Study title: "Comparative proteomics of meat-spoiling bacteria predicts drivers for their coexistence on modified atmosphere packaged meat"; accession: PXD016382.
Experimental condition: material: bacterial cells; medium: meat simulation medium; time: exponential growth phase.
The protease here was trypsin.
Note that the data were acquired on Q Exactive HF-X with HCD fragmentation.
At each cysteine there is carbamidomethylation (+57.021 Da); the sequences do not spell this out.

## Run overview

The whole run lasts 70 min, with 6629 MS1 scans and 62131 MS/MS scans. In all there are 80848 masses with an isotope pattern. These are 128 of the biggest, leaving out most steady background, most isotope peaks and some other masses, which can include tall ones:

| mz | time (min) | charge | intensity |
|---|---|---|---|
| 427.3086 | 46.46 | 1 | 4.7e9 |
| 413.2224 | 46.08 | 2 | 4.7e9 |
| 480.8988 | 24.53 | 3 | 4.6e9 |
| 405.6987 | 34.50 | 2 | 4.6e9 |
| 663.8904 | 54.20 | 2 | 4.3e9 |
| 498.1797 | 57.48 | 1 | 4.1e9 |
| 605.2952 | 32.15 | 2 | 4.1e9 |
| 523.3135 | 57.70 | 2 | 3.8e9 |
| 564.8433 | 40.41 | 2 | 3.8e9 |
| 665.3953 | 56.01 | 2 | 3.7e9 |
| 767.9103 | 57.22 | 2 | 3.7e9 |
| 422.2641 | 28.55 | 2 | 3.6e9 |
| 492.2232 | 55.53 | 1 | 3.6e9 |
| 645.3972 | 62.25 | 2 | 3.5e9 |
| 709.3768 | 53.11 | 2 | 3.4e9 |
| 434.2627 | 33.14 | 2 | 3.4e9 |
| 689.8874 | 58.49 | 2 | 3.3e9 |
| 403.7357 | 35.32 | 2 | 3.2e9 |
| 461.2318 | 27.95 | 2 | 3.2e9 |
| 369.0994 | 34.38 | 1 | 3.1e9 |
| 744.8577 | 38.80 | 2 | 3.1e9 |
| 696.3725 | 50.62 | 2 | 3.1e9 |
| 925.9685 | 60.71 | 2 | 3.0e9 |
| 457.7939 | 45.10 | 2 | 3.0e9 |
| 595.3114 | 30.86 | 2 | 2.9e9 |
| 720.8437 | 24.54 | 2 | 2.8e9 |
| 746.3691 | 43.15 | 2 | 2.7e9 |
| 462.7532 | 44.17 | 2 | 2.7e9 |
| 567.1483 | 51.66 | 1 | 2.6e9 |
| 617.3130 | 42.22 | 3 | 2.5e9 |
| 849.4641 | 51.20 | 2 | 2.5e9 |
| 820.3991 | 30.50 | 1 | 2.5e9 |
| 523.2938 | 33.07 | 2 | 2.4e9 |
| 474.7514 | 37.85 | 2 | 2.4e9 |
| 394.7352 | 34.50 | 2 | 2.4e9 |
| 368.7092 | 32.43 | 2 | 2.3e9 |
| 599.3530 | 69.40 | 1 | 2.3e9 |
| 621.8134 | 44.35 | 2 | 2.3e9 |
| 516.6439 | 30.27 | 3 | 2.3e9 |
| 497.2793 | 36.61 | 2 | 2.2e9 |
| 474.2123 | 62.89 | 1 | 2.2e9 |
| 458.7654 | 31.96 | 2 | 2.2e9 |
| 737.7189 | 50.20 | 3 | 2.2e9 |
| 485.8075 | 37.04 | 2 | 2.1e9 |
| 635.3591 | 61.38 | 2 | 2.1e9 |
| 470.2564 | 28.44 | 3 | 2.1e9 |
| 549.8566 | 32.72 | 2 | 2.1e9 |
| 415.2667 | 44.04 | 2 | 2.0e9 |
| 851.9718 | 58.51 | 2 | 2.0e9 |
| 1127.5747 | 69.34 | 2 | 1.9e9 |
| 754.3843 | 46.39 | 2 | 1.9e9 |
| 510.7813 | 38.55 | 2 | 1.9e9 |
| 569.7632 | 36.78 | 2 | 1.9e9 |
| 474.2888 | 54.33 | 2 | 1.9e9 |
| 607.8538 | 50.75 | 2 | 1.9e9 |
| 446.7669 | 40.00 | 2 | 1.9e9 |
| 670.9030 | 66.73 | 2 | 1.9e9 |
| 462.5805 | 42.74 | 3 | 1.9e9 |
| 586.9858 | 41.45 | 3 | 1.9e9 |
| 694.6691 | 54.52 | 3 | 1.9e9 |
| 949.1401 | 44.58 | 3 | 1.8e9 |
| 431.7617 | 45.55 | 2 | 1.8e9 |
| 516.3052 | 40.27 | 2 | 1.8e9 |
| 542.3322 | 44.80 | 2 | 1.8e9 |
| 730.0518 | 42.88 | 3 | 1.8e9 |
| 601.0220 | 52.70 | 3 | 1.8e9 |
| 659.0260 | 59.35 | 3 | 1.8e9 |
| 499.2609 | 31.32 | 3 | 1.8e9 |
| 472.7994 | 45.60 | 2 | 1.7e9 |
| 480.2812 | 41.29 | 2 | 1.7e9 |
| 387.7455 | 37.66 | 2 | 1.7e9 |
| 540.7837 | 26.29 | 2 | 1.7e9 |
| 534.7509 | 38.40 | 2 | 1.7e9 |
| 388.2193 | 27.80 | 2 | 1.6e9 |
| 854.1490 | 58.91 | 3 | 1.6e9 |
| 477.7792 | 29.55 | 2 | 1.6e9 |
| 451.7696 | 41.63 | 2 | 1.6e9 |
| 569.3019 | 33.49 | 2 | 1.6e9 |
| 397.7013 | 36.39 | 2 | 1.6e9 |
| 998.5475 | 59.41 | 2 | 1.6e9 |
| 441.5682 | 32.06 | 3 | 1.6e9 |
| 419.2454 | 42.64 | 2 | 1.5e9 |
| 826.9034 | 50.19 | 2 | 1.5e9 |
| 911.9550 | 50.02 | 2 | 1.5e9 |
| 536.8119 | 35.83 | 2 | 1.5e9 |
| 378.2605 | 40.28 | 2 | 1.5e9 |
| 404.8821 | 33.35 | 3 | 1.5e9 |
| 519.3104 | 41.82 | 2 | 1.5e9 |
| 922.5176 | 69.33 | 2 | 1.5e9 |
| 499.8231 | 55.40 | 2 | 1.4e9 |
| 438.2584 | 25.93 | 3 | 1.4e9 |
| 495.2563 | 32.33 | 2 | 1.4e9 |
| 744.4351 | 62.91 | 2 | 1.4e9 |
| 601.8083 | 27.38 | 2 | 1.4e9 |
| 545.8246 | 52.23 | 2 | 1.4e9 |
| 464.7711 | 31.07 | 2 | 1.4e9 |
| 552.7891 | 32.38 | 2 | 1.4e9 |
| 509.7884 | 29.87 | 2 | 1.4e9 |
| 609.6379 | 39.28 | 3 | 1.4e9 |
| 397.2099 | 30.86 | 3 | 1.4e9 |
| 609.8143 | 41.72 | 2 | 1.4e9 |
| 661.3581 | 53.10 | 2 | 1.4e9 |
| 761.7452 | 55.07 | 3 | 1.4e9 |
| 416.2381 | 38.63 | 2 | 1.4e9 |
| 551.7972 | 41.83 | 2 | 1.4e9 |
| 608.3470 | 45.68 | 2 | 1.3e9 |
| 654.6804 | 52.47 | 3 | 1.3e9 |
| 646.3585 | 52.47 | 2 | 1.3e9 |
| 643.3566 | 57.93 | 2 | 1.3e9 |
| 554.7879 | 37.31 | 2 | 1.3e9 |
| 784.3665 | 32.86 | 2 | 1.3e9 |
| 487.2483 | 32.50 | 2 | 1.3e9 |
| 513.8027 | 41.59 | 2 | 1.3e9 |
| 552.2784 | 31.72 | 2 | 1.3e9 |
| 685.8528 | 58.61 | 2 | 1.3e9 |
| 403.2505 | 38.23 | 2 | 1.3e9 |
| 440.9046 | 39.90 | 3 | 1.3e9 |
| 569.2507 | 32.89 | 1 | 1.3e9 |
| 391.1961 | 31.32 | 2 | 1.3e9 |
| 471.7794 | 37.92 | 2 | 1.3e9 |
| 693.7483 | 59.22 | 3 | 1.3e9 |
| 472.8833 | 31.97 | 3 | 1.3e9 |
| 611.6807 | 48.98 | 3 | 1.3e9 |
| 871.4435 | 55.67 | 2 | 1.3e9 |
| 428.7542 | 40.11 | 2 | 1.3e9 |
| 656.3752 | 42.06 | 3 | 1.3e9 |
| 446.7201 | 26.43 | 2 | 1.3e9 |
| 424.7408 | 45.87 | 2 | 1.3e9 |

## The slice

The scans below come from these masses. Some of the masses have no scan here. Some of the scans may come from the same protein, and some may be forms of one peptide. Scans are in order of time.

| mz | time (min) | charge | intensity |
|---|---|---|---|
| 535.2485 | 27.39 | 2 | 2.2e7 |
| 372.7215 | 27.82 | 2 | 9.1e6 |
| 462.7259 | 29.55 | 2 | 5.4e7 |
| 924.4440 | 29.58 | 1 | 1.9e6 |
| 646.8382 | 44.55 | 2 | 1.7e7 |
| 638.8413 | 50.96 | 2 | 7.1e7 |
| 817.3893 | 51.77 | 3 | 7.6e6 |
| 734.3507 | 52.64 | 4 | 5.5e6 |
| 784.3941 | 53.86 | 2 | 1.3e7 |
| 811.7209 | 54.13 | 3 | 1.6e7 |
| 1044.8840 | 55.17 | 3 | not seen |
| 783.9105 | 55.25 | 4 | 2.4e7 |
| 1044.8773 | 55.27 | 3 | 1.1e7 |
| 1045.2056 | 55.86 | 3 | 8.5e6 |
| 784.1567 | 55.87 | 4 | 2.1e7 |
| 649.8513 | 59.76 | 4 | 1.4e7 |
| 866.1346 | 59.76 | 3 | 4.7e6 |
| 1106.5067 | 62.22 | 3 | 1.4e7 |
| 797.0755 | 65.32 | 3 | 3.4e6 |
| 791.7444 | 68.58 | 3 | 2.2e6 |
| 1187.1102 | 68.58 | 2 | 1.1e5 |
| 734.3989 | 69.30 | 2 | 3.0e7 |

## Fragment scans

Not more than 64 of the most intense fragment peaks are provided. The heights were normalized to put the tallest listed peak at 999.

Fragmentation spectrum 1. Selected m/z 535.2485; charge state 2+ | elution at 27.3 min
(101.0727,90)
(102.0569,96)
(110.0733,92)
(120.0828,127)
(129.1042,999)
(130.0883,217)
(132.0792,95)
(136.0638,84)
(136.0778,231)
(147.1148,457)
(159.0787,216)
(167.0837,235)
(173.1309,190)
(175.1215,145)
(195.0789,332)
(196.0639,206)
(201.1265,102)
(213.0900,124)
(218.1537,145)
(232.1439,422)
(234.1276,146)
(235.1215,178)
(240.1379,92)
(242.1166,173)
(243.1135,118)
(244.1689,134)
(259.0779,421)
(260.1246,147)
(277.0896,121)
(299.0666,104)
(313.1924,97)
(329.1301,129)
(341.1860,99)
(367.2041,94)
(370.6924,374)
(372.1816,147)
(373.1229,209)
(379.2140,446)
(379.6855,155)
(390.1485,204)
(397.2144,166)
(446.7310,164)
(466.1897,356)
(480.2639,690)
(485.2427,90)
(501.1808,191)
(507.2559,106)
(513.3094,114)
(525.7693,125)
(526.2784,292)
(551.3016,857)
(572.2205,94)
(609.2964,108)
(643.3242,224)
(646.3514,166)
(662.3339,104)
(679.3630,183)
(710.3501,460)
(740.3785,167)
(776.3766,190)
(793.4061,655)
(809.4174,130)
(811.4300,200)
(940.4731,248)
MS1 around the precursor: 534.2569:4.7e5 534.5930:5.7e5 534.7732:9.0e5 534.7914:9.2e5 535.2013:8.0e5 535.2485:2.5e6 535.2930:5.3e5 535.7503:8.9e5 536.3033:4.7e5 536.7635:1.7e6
Peak assignments:
175.12: y(1) +R
232.14: y(2) +G
379.21: y(3) +F
480.26: y(4) +T
551.30: y(5) +A
679.36: y(6) +Q
793.41: y(7) +N
277.09: b(2) +EM[Oxidation]
662.33: y(6)-17
776.38: y(7)-17
213.09: b(2)-64
259.08: b(2)-18
373.12: b(3)-18
501.18: b(4)-18
572.22: b(5)-18
102.06: a(1)
390.15: internal M[Oxidation]NQ
101.07: Q immonium
120.08: F immonium
Best candidate: EM[Oxidation]NQATFGR
P(correct): 99%

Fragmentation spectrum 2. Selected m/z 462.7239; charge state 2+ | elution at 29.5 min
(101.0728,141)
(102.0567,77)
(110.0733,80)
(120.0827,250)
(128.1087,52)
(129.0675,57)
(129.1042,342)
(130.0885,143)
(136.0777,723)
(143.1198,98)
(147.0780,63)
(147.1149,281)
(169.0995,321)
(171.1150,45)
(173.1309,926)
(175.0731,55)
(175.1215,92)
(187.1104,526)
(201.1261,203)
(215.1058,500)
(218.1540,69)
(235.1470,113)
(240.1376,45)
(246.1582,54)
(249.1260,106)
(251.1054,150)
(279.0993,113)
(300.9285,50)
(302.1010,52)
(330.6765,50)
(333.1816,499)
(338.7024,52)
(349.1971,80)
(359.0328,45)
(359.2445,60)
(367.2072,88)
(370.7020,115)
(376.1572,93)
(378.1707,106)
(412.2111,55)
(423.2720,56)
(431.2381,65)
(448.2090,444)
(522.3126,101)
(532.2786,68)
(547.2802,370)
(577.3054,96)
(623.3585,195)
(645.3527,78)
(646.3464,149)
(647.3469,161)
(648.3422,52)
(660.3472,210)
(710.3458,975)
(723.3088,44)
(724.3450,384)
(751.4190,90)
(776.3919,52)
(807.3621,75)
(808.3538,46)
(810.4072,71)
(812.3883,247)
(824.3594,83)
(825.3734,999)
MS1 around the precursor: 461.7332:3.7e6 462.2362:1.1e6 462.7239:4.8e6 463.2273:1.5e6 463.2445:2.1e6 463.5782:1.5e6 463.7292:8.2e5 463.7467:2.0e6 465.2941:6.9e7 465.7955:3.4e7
Peak assignments:
147.11: y(1) +K
333.18: y(3) +GE
448.21: y(4) +D
547.28: y(5) +V
710.35: y(6) +Y
825.37: y(7) +D
215.11: b(2) +VD
378.17: b(3) +Y
129.10: y(1)-18
130.09: y(1)-17
807.36: y(7)-18
808.35: y(7)-17
187.11: a(2)
251.11: internal DY-28
279.10: internal DY
302.10: internal DGE
102.06: E immonium
136.08: Y immonium
Best candidate: VDYVDGEK
P(correct): 99%

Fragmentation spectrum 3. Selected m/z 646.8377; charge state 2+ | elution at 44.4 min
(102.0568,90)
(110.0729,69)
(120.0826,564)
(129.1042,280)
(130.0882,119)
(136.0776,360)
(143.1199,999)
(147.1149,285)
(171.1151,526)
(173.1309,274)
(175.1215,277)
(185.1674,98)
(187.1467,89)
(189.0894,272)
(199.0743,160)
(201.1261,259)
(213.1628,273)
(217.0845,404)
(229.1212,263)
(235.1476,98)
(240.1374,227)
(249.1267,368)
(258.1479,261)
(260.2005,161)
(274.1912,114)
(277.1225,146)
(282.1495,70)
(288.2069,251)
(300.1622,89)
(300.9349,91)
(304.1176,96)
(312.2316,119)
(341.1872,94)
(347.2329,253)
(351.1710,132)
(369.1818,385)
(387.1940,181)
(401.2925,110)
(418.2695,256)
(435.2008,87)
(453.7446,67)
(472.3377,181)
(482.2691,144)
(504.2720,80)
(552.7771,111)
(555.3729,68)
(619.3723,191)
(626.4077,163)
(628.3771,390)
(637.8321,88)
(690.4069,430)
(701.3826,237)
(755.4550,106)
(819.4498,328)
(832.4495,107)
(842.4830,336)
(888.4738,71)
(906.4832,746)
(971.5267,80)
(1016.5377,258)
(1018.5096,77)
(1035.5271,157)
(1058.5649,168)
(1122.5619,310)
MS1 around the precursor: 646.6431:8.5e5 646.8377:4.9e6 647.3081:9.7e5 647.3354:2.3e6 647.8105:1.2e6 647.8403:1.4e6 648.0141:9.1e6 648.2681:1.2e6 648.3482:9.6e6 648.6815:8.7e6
Peak assignments:
175.12: y(1) +R
288.21: y(2) +I
401.29: y(3) +I
619.37: y(5) +M[Oxidation]A
690.41: y(6) +A
819.45: y(7) +E
906.48: y(8) +S
453.74: y(8)^2+
1035.53: y(9) +E
1122.56: y(10) +S
171.12: b(2) +GL
258.15: b(3) +S
387.19: b(4) +E
555.37: y(5)-64
626.41: y(6)-64
755.46: y(7)-64
842.48: y(8)-64
888.47: y(8)-18
971.53: y(9)-64
1018.51: y(9)-17
1058.56: y(10)-64
552.78: y(10)-18^2+
240.14: b(3)-18
369.18: b(4)-18
143.12: a(2)
637.83: precursor-18^2+
304.12: internal SES
102.06: E immonium
Best candidate: GLSESEAM[Oxidation]AIIR
P(correct): 99%

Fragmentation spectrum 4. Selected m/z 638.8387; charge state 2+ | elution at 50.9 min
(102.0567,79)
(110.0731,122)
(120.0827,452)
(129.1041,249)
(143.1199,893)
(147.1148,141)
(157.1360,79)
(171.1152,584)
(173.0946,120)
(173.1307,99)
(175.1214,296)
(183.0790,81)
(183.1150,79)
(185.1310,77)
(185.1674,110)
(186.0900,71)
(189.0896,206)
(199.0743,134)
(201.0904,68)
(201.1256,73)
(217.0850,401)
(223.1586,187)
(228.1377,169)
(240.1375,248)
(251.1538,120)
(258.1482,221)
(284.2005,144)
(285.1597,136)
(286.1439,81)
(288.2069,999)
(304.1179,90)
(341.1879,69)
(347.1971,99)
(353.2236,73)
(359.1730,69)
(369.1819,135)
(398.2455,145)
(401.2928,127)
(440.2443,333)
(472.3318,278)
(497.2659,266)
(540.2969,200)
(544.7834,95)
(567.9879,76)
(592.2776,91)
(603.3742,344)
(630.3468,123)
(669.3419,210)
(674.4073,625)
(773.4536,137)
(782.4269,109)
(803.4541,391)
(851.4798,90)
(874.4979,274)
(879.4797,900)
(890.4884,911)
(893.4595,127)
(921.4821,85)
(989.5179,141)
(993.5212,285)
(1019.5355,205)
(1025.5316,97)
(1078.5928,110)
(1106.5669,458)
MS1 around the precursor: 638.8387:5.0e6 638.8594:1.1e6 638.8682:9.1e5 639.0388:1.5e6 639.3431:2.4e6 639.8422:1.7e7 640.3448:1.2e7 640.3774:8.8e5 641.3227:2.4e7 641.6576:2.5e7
Against scan 3, the neutral mass is about 16.00 Da lighter. The peaks in common include scan 3's b(2), b(3), y(1), y(2) and y(3). Moved by the same mass: that scan's y(5) to 603.37, y(6) to 674.41, y(7) to 803.45, y(8) to 890.49, y(9) to 1019.54.
Peak assignments:
175.12: y(1) +R
288.21: y(2) +I
401.29: y(3) +I
472.33: y(4) +A
603.37: y(5) +M
674.41: y(6) +A
803.45: y(7) +E
890.49: y(8) +S
1019.54: y(9) +E
1106.57: y(10) +S
171.12: b(2) +GL
258.15: b(3) +S
544.78: y(10)-18^2+
240.14: b(3)-18
369.18: b(4)-18
143.12: a(2)
157.14: internal AI-28
173.09: internal EA-28
173.13: internal LS-28
183.08: internal EA-18
183.12: internal LS-18
185.13: internal AI
189.09: internal SE-28
199.07: internal SE-18
201.09: internal EA
201.13: internal LS
217.09: internal SE
304.12: internal SES
102.06: E immonium
Best candidate: GLSESEAMAIIR
P(correct): 99%

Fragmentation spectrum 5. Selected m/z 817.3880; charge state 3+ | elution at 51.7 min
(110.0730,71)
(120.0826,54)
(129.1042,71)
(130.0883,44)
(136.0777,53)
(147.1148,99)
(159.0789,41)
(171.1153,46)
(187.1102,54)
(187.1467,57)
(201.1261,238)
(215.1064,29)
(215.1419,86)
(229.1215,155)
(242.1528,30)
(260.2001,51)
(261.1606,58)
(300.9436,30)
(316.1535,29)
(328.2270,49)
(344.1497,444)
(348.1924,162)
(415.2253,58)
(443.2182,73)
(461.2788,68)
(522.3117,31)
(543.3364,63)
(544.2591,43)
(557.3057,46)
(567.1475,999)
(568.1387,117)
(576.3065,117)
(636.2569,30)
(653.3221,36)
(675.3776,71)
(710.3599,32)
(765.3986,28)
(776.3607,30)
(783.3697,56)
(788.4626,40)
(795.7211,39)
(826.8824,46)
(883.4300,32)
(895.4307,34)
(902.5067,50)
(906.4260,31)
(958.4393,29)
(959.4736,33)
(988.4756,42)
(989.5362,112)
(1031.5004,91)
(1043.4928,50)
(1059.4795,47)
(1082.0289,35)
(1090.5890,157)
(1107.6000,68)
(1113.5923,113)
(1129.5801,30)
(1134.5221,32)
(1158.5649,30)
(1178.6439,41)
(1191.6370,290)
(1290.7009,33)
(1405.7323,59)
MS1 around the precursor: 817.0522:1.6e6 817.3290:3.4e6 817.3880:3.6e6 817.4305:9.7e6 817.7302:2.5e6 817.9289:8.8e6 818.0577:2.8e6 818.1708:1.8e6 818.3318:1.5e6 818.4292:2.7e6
Peak assignments:
147.11: y(1) +K
260.20: y(2) +L
543.34: y(4) +PW
1107.60: y(10)
1178.64: y(11) +A
895.43: y(16)^2+
988.48: y(17)^2+ +W
783.37: y(20)^3+ +PM[Oxidation]Q
636.26: b(10)^2+
129.10: y(1)-18
130.09: y(1)-17
1043.49: y(18)-18^2+
171.12: a(2)
795.72: precursor-64^3+
110.07: H immonium
120.08: F immonium
Best candidate: TPM[Oxidation]QWTDEEHAGFTTGTPWLK isolated at M+1
P(correct): 80%
Not ruled out: TP[Oxidation]MQWTDEEHAGFTTGTPWLK isolated at M+1 - 5%

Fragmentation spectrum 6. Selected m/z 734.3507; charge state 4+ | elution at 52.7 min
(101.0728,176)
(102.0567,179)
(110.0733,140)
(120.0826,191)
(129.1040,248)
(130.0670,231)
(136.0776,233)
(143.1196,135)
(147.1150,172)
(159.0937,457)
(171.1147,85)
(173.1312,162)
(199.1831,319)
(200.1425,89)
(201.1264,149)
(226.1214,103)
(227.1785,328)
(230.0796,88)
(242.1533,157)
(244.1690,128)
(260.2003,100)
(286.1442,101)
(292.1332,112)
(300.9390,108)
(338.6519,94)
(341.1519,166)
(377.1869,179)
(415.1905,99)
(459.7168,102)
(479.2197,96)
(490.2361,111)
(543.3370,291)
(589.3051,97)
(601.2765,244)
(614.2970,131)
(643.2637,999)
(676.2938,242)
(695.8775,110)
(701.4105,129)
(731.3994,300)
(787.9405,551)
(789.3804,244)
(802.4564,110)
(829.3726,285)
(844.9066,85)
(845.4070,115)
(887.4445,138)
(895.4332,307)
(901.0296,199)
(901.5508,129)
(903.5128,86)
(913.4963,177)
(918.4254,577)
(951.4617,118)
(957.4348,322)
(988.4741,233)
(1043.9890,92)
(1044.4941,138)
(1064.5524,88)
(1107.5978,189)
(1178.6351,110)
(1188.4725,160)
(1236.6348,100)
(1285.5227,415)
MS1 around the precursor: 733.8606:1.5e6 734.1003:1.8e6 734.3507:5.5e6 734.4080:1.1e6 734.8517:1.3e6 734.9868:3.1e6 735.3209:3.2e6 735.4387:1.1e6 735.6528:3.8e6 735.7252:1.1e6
Peak assignments:
147.12: y(1) +K
260.20: y(2) +L
543.34: y(4) +PW
701.41: y(6) +GT
802.46: y(7) +T
903.51: y(8) +T
1107.60: y(10) +GF
1178.64: y(11) +A
844.91: y(15)^2+
895.43: y(16)^2+ +T
988.47: y(17)^2+ +W
230.08: b(2) +DN
601.28: b(5) +NRT
829.37: b(7) +PM
415.19: b(7)^2+
957.43: b(8) +Q
479.22: b(8)^2+
129.10: y(1)-18
1043.99: y(18)-17^2+
292.13: b(5)-18^2+
341.15: b(6)-17^2+
377.19: internal AGFT
101.07: Q immonium
102.06: E immonium
110.07: H immonium
120.08: F immonium
159.09: W immonium
845.41: y(15)^2+ iso1
1044.49: y(18)-17^2+ iso1
Best candidate: DNNRTPMQWTDEEHAGFTTGTPWLK isolated at M+2
P(correct): 99%

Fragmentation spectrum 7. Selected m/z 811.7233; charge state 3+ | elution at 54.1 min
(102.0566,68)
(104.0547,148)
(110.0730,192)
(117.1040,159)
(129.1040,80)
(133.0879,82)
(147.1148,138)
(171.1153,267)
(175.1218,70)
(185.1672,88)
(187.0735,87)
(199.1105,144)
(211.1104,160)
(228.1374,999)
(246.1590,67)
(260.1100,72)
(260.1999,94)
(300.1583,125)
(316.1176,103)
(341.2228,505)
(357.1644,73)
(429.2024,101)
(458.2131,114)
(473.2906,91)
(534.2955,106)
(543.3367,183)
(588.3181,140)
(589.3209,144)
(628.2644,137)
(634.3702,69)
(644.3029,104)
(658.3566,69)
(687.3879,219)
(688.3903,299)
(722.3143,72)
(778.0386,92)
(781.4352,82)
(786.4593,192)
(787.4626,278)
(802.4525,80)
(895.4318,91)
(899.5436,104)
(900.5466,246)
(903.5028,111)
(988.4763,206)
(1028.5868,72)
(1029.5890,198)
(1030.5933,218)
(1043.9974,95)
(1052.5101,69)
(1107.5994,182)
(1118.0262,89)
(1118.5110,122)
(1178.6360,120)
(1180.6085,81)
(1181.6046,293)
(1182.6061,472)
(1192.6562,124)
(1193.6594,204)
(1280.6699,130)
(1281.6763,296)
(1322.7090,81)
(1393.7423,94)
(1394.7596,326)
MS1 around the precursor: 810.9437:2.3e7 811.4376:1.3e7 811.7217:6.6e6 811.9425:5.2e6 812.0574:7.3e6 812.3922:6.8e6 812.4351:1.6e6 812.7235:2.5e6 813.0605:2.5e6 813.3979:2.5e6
Peak assignments:
147.11: y(1) +K
260.20: y(2) +L
543.34: y(4) +PW
802.45: y(7) +TGT
903.50: y(8) +T
1107.60: y(10) +GF
1178.64: y(11) +A
658.36: y(12)^2+ +H
895.43: y(16)^2+
988.48: y(17)^2+ +W
1052.51: y(18)^2+ +Q
1118.03: y(19)^2+ +M
778.04: y(20)^3+ +P
199.11: b(2) +TP
458.21: b(4) +MQ
628.26: b(10)^2+
129.10: y(1)-18
1044.00: y(18)-17^2+
171.12: a(2)
357.16: internal PMQ
102.06: E immonium
104.05: M immonium
110.07: H immonium
Best candidate: TPMQWTDEEHAGFTTGTPWLK
P(correct): 99%
Probably mixed in: LGEEYELVVDQVAR, charge 2, m/z 810.43; its peaks: y(1) 175.12, y(2) 246.16, b(3) 300.16, b(4) 429.20, y(4) 473.29, y(5) 588.32, y(6) 687.39, y(7) 786.46, y(8) 899.54, y(9) 1028.59

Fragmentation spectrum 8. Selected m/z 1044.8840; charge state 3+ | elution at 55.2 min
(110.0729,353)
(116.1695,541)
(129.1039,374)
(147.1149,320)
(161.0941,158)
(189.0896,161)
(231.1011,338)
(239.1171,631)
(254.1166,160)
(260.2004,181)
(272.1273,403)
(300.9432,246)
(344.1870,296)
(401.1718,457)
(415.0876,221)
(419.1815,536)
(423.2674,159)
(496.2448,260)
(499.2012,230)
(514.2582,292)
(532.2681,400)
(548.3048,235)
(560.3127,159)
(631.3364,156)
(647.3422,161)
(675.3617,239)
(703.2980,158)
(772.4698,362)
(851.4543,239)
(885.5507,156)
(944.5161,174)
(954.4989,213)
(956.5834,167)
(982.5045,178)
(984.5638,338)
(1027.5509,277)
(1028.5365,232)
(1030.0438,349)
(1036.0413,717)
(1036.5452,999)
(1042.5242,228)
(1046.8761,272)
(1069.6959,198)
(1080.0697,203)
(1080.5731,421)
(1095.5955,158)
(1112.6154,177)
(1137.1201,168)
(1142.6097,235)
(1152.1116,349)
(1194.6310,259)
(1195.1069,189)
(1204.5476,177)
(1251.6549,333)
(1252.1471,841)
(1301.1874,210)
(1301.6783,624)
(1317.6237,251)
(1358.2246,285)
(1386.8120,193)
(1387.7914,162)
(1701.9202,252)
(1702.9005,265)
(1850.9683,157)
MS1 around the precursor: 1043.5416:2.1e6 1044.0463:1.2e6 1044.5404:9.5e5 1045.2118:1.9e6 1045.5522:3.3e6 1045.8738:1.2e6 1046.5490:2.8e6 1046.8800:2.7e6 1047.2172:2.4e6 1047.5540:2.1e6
Peak assignments:
147.11: y(1) +K
260.20: y(2) +L
423.27: y(3) +Y
675.36: y(5) +HD
984.56: y(8) +PIV
1112.62: y(9) +Q
1701.92: y(14)
851.45: y(14)^2+
1080.07: y(19)^2+
1251.65: y(22)^2+ +DDL
1301.19: y(23)^2+ +V
189.09: b(2) +ST
419.18: b(4) +TE
532.27: b(5) +L
631.34: b(6) +V
129.10: y(1)-18
1095.60: y(9)-17
548.30: y(9)-17^2+
272.13: b(3)-18
401.17: b(4)-18
514.26: b(5)-18
161.09: a(2)
344.19: internal TEL
110.07: H immonium
1080.57: y(19)^2+ iso1
1252.15: y(22)^2+ iso1
1301.68: y(23)^2+ iso1
Best candidate: STTELVDDLTGNGKPLYTDQPIVHDYLK
P(correct): 90%

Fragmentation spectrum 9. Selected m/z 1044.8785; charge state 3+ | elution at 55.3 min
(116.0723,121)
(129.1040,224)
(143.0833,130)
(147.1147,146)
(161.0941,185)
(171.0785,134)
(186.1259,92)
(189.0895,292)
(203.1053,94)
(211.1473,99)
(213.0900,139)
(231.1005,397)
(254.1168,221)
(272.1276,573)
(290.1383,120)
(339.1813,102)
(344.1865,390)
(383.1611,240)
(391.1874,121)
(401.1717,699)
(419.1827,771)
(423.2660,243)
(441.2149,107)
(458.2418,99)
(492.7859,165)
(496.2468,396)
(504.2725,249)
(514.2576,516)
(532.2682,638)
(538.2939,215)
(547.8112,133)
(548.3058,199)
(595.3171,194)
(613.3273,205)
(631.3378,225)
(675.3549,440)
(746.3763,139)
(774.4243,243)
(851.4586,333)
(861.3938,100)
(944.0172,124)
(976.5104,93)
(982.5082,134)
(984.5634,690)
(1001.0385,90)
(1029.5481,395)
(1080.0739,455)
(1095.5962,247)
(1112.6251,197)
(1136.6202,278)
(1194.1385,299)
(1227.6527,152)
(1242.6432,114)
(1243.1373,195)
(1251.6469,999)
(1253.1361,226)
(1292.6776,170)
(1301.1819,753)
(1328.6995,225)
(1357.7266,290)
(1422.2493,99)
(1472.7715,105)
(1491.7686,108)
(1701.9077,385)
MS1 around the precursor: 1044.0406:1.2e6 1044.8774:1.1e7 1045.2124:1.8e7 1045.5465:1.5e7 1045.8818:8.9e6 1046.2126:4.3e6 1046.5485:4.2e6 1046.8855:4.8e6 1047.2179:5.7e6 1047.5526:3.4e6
The same precursor as scan 8 and at about the same time. Recurring here: that scan's y(5), y(8), y(9), y(14), y(14)^2+, y(19)^2+, y(22)^2+ and y(23)^2+.
Peak assignments:
147.11: y(1) +K
423.27: y(3) +YL
538.29: y(4) +D
675.35: y(5) +H
774.42: y(6) +V
984.56: y(8) +PI
492.79: y(8)^2+
1112.63: y(9) +Q
1227.65: y(10) +D
1328.70: y(11) +T
1491.77: y(12) +Y
1701.91: y(14) +PL
851.46: y(14)^2+
944.02: y(16)^2+ +GK
1001.04: y(17)^2+ +N
1029.55: y(18)^2+ +G
1080.07: y(19)^2+ +T
1136.62: y(20)^2+ +L
1194.14: y(21)^2+ +D
1251.65: y(22)^2+ +D
1301.18: y(23)^2+ +V
1357.73: y(24)^2+ +L
1422.25: y(25)^2+ +E
1472.77: y(26)^2+ +T
189.09: b(2) +ST
290.14: b(3) +T
419.18: b(4) +E
532.27: b(5) +L
631.34: b(6) +V
861.39: b(8) +DD
129.10: y(1)-18
1095.60: y(9)-17
547.81: y(9)-18^2+
548.31: y(9)-17^2+
1242.64: y(22)-18^2+
1243.14: y(22)-17^2+
1292.68: y(23)-17^2+
171.08: b(2)-18
272.13: b(3)-18
401.17: b(4)-18
514.26: b(5)-18
613.33: b(6)-18
161.09: a(2)
391.19: a(4)
504.27: a(5)
186.13: internal GK
203.11: internal TT
211.15: internal PL
213.09: internal TE-18
231.10: internal TE
344.19: internal TEL
Best candidate: STTELVDDLTGNGKPLYTDQPIVHDYLK
P(correct): 99%

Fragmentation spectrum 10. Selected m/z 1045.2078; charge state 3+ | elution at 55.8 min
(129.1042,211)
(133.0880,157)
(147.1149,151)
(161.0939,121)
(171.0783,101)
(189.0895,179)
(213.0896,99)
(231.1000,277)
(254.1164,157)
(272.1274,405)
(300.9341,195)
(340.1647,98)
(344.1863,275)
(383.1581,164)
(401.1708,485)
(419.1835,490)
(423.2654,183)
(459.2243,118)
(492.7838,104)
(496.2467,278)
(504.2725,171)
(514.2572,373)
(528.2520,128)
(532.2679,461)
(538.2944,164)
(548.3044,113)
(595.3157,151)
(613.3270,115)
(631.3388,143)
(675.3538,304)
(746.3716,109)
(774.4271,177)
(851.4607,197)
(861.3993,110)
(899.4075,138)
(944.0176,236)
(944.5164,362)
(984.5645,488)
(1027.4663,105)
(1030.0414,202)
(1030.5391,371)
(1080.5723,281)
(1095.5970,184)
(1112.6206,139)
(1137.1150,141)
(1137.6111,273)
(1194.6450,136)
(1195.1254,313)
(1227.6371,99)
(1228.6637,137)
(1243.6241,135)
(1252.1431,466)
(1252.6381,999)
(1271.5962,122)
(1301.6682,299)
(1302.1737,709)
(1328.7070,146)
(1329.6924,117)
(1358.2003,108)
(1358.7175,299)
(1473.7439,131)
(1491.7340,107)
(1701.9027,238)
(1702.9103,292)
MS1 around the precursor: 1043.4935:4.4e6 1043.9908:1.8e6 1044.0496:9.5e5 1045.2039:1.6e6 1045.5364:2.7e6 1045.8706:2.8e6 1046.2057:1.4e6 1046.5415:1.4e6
Relative to scan 8, this peptide measures about 0.97 Da heavier. Recurring here: scan 8's b(6), y(1), y(3), y(5), y(8), y(9), y(14) and y(14)^2+. Moved by the same mass, divided by the ion's charge: that scan's y(19)^2+ to 1080.57, y(22)^2+ to 1252.14, y(23)^2+ to 1301.67.
Peak assignments:
147.11: y(1) +K
423.27: y(3) +YL
538.29: y(4) +D
675.35: y(5) +H
774.43: y(6) +V
984.56: y(8) +PI
492.78: y(8)^2+
1112.62: y(9) +Q
1227.64: y(10) +D
1328.71: y(11) +T
1701.90: y(14) +PLY
851.46: y(14)^2+
944.02: y(16)^2+ +GK
1030.04: y(18)^2+ +GN[Deamidated]
1080.57: y(19)^2+ +T
1137.12: y(20)^2+ +L
1194.65: y(21)^2+ +D
1252.14: y(22)^2+ +D
1301.67: y(23)^2+ +V
1358.20: y(24)^2+ +L
189.09: b(2) +ST
419.18: b(4) +TE
532.27: b(5) +L
631.34: b(6) +V
746.37: b(7) +D
861.40: b(8) +D
129.10: y(1)-18
1095.60: y(9)-17
548.30: y(9)-17^2+
1473.74: y(12)-18
1243.62: y(22)-17^2+
171.08: b(2)-18
272.13: b(3)-18
401.17: b(4)-18
514.26: b(5)-18
613.33: b(6)-18
161.09: a(2)
504.27: a(5)
213.09: internal TE-18
231.10: internal TE
344.19: internal TEL
944.52: y(16)^2+ iso1
1030.54: y(18)^2+ iso1
1137.61: y(20)^2+ iso1
1252.64: y(22)^2+ iso1
1302.17: y(23)^2+ iso1
1702.91: y(14) iso1
Best candidate: STTELVDDLTGN[Deamidated]GKPLYTDQPIVHDYLK
P(correct): 95%

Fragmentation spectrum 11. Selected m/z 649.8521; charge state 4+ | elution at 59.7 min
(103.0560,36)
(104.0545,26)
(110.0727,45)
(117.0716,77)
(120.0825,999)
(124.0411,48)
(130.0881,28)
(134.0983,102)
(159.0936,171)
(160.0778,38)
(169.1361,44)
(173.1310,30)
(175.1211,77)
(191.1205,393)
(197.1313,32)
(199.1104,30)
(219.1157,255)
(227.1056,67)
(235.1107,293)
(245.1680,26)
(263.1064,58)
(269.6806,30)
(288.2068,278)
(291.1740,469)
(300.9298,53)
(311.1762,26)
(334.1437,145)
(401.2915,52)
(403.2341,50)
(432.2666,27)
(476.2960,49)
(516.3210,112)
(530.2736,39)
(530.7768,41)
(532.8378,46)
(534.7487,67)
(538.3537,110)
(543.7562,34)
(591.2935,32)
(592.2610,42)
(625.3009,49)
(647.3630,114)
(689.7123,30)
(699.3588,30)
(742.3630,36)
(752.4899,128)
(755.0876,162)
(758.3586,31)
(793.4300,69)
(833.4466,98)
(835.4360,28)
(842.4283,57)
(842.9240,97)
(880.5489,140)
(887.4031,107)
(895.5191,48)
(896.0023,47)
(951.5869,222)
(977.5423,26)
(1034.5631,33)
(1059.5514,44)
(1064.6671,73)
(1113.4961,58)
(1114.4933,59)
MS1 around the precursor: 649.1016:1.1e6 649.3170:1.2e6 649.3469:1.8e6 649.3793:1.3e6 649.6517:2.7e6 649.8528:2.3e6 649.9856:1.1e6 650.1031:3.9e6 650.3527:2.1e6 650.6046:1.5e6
Peak assignments:
175.12: y(1) +R
288.21: y(2) +L
401.29: y(3) +L
538.35: y(4) +H
269.68: y(4)^2+
752.49: y(6) +TI
880.55: y(7) +Q
951.59: y(8) +A
476.30: y(8)^2+
1064.67: y(9) +L
532.84: y(9)^2+
895.52: y(16)^2+
689.71: y(18)^3+ +NY
755.09: y(20)^3+ +PV
793.43: y(21)^3+ +D
219.12: b(2) +FA
334.14: b(3) +D
432.27: y(7)-17^2+
191.12: a(2)
169.14: internal PV-28
197.13: internal PV
311.18: internal PVN
110.07: H immonium
120.08: F immonium
Best candidate: FADPVNYHSESATLLAQTIHLLR
P(correct): 99%
Probably mixed in: DFSLSHAEPEWMLDLR, charge 3, m/z 649.32; its peaks: b(2) 263.11, y(3) 403.23, y(4) 516.32, y(5) 647.36, b(7) 758.36, y(6) 833.45, b(8) 887.40, b(10) 1113.50

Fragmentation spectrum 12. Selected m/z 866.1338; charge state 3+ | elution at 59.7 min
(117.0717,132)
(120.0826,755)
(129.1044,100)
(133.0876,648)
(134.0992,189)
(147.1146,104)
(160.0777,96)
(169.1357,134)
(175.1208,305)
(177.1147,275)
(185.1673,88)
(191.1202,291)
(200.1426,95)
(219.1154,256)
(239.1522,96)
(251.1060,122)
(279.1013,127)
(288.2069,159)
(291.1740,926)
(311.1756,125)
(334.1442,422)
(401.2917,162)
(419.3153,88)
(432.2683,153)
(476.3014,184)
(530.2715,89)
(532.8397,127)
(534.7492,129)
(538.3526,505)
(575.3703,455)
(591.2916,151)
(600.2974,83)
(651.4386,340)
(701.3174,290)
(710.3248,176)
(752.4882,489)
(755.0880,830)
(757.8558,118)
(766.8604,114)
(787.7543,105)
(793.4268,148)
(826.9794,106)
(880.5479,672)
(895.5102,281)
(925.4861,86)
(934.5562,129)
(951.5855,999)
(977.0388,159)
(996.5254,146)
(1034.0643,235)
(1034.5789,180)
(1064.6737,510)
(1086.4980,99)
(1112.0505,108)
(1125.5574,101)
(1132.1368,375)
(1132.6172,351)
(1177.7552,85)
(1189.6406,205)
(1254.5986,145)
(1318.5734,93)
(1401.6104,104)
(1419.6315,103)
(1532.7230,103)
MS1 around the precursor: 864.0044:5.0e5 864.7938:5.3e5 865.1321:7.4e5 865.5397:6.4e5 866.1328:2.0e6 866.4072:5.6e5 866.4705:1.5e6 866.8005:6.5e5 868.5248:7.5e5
The same neutral mass as scan 11, at another charge and at about the same time. Recurring here: that scan's y(6), y(7), y(8), y(9), y(9)^2+, y(16)^2+, y(20)^3+ and y(21)^3+.
Peak assignments:
175.12: y(1) +R
288.21: y(2) +L
401.29: y(3) +L
538.35: y(4) +H
651.44: y(5) +I
752.49: y(6) +T
880.55: y(7) +Q
951.59: y(8) +A
1064.67: y(9) +L
532.84: y(9)^2+
1177.76: y(10) +L
826.98: y(15)^2+
895.51: y(16)^2+ +H
977.04: y(17)^2+ +Y
1034.06: y(18)^2+ +N
1132.14: y(20)^2+ +PV
755.09: y(20)^3+
1189.64: y(21)^2+ +D
793.43: y(21)^3+
219.12: b(2) +FA
334.14: b(3) +D
530.27: b(5) +PV
1419.63: b(13)
710.32: b(13)^2+
1532.72: b(14) +L
766.86: b(14)^2+
432.27: y(7)-17^2+
934.56: y(8)-17
701.32: b(13)-18^2+
757.86: b(14)-18^2+
191.12: a(2)
311.18: internal PVN
120.08: F immonium
Best candidate: FADPVNYHSESATLLAQTIHLLR
P(correct): 99%

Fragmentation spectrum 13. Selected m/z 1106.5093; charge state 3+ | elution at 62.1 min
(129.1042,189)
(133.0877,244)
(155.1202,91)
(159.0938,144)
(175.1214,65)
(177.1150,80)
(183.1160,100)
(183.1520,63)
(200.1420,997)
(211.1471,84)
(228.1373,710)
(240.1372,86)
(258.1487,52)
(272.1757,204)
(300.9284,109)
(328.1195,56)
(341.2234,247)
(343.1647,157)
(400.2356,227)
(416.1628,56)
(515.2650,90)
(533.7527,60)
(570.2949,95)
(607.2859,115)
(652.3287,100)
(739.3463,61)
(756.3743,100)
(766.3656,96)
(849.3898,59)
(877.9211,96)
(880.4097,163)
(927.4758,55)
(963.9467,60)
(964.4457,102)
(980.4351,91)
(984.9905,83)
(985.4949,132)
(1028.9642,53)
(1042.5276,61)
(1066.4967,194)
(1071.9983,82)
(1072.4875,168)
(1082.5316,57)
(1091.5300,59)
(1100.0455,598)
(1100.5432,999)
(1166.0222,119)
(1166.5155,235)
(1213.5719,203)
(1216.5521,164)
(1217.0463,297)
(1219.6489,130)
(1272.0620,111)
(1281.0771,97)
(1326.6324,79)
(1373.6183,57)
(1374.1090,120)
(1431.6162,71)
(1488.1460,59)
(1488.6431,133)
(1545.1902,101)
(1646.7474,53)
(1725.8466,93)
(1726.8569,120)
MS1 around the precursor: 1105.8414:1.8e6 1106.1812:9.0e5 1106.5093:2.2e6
Peak assignments:
175.12: y(1) +R
272.18: y(2) +P
400.24: y(3) +Q
515.27: y(4) +D
652.33: y(5) +H
766.37: y(6) +N
880.41: y(7) +N
1066.50: y(8) +W
533.75: y(8)^2+
1213.57: y(9) +F
607.29: y(9)^2+
964.45: y(16)^2+
1028.96: y(17)^2+ +E
1072.49: y(18)^2+ +S
1166.52: y(20)^2+ +GM
1217.05: y(21)^2+ +T
1281.08: y(22)^2+ +Q
1374.11: y(23)^2+ +W
1431.62: y(24)^2+ +D
1488.64: y(25)^2+ +N
1545.19: y(26)^2+ +L
228.14: b(2) +NI
341.22: b(3) +L
570.29: b(5) +ND
756.37: b(6) +W
985.49: b(8) +QT
1272.06: y(22)-18^2+
739.35: b(6)-17
200.14: a(2)
343.16: internal LND
416.16: internal NDW
159.09: W immonium
Best candidate: NILNDWQTGMSEGDGWN[Deamidated]ALFWNNHDQPR isolated at M+1
P(correct): 70%
Not ruled out: NILNDWQ[Deamidated]TGMSEGDGWNALFWNNHDQPR isolated at M+1 - 15%

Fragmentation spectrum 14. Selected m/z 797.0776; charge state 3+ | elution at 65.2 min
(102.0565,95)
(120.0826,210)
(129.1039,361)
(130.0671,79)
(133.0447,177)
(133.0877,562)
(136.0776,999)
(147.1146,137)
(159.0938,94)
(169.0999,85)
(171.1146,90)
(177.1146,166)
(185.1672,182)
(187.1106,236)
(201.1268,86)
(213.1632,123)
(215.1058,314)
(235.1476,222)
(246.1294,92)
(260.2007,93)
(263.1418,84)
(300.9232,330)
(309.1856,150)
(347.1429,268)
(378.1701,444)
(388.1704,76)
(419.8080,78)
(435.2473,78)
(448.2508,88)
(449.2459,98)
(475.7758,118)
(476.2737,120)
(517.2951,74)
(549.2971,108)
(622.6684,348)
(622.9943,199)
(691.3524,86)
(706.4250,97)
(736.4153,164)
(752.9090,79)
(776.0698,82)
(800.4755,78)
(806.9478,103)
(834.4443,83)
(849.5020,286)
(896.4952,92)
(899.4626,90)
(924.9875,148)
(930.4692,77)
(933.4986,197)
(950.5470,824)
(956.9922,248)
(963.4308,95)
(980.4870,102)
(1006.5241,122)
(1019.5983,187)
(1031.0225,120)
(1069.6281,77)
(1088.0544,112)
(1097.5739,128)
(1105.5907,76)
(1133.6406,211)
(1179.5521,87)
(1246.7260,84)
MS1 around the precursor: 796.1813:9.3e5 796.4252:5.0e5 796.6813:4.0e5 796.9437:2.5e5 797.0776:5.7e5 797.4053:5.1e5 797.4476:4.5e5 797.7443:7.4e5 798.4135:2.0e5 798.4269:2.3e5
Against scan 2, the neutral mass is about 1464.78 Da heavier. The peaks in common include scan 2's b(2), b(3) and y(1).
Peak assignments:
147.11: y(1) +K
260.20: y(2) +L
706.43: y(6)
950.55: y(8) +PF
475.78: y(8)^2+
1097.57: y(9) +M[Oxidation]
549.30: y(9)^2+
956.99: y(16)^2+
1006.52: y(17)^2+ +V
1088.05: y(18)^2+ +Y
215.11: b(2) +VD
378.17: b(3) +Y
1179.55: b(10)
129.10: y(1)-18
517.30: y(9)-64^2+
924.99: y(16)-64^2+
187.11: a(2)
201.13: internal SL
235.15: internal YV-28
263.14: internal YV
691.35: internal PFDFLA
102.06: E immonium
120.08: F immonium
136.08: Y immonium
159.09: W immonium
476.27: y(8)^2+ iso1
Best candidate: VDYVDGEKWSLM[Oxidation]PFDFLALK
P(correct): 99%

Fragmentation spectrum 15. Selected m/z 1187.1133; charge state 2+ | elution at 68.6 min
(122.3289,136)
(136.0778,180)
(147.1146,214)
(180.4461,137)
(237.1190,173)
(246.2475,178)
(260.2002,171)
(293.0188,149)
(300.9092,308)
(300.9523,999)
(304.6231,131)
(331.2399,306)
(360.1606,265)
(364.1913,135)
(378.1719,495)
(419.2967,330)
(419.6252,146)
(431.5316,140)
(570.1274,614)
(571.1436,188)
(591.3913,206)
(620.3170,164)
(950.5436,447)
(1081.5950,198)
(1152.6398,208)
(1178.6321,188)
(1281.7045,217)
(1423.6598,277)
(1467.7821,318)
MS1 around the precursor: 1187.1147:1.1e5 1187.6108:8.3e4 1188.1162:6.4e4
Relative to scan 14, this peptide measures about 16.00 Da lighter. Recurring here: that scan's b(3), y(1), y(2) and y(8). Shifted by that mass: scan 14's y(9) to 1081.60.
Peak assignments:
147.11: y(1) +K
260.20: y(2) +L
331.24: y(3) +A
591.39: y(5) +FL
950.54: y(8) +PFD
1081.60: y(9) +M
1281.70: y(11) +SL
1467.78: y(12) +W
378.17: b(3) +VDY
1423.66: b(12)
360.16: b(3)-18
620.32: internal PFDFL
136.08: Y immonium
Best candidate: VDYVDGEKWSLMPFDFLALK
P(correct): 90%

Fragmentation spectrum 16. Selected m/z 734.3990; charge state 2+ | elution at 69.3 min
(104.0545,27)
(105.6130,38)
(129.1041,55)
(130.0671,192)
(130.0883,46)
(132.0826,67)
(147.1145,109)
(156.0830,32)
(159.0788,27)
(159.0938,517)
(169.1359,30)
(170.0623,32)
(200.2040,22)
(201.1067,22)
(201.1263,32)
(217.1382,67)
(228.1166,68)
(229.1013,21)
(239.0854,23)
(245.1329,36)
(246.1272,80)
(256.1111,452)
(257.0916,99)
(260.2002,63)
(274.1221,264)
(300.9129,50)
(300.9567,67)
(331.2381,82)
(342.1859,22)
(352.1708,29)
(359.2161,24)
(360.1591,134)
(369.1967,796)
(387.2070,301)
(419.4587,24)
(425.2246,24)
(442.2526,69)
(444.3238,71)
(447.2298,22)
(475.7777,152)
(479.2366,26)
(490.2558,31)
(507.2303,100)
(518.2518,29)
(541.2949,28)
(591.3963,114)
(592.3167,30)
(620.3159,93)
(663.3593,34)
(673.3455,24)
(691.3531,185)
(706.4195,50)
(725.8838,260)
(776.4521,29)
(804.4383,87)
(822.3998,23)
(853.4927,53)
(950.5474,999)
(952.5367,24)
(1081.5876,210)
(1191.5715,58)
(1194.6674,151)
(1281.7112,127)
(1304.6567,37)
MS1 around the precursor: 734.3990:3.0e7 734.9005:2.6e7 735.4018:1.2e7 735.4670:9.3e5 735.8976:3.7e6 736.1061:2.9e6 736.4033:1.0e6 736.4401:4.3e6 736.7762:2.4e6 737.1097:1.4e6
Against scan 15, this peptide measures about 905.43 Da lighter. Shared peaks include scan 15's y(1), y(2), y(3), y(5), y(8), y(9) and y(11).
Peak assignments:
147.11: y(1) +K
260.20: y(2) +L
331.24: y(3) +A
444.32: y(4) +L
591.40: y(5) +F
706.42: y(6) +D
853.49: y(7) +F
950.55: y(8) +P
475.78: y(8)^2+
1081.59: y(9) +M
541.29: y(9)^2+
1194.67: y(10) +L
1281.71: y(11) +S
274.12: b(2) +WS
387.21: b(3) +L
518.25: b(4) +M
129.10: y(1)-18
130.09: y(1)-17
256.11: b(2)-18
369.20: b(3)-18
246.13: a(2)
359.22: a(3)
490.26: a(4)
725.88: precursor-17^2+
201.11: internal MP-28
201.13: internal SL
217.14: internal LM-28
229.10: internal MP
245.13: internal LM
342.19: internal LMP
360.16: internal PFD
447.23: internal DFLA
507.23: internal PFDF
620.32: internal PFDFL
691.35: internal PFDFLA
104.05: M immonium
159.09: W immonium
Best candidate: WSLMPFDFLALK
P(correct): 99%

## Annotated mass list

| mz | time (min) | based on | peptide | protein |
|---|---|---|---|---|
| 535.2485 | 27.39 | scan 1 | EM[Oxidation]NQATFGR | treC |
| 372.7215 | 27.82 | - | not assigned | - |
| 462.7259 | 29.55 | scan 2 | VDYVDGEK | treC |
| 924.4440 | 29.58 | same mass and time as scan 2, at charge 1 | VDYVDGEK | treC |
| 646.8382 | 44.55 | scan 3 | GLSESEAM[Oxidation]AIIR | treC |
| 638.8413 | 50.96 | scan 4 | GLSESEAMAIIR | treC |
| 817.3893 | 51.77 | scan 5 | TPM[Oxidation]QWTDEEHAGFTTGTPWLK isolated at M+1 (site uncertain) | treC |
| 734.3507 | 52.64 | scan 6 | DNNRTPMQWTDEEHAGFTTGTPWLK isolated at M+2 | treC |
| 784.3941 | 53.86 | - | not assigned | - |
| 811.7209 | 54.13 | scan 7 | TPMQWTDEEHAGFTTGTPWLK | treC |
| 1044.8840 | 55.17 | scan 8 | STTELVDDLTGNGKPLYTDQPIVHDYLK | treC |
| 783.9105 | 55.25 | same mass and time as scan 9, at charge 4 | STTELVDDLTGNGKPLYTDQPIVHDYLK | treC |
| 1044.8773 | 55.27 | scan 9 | STTELVDDLTGNGKPLYTDQPIVHDYLK | treC |
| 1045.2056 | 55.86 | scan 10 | STTELVDDLTGN[Deamidated]GKPLYTDQPIVHDYLK | treC |
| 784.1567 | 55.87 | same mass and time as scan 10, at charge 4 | STTELVDDLTGN[Deamidated]GKPLYTDQPIVHDYLK | treC |
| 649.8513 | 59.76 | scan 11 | FADPVNYHSESATLLAQTIHLLR | treC |
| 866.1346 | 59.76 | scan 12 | FADPVNYHSESATLLAQTIHLLR | treC |
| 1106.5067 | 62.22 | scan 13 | NILNDWQTGMSEGDGWN[Deamidated]ALFWNNHDQPR isolated at M+1 (uncertain) | treC |
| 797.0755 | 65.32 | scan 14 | VDYVDGEKWSLM[Oxidation]PFDFLALK | treC |
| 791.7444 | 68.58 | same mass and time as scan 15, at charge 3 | VDYVDGEKWSLMPFDFLALK | treC |
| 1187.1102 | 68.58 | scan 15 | VDYVDGEKWSLMPFDFLALK | treC |
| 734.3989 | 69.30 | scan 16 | WSLMPFDFLALK | treC |

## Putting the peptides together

- Scans 1, 2, 3, 4, 5, 6, 7, 8, 9, 10, 11, 12, 13, 14, 15 and 16: 10 peptides of Alpha,alpha-phosphotrehalase (treC, A0AAW9K4P6). These scans cover residues 205-241, 281-328, 333-355, 395-406 and 411-435 of its 552 residues.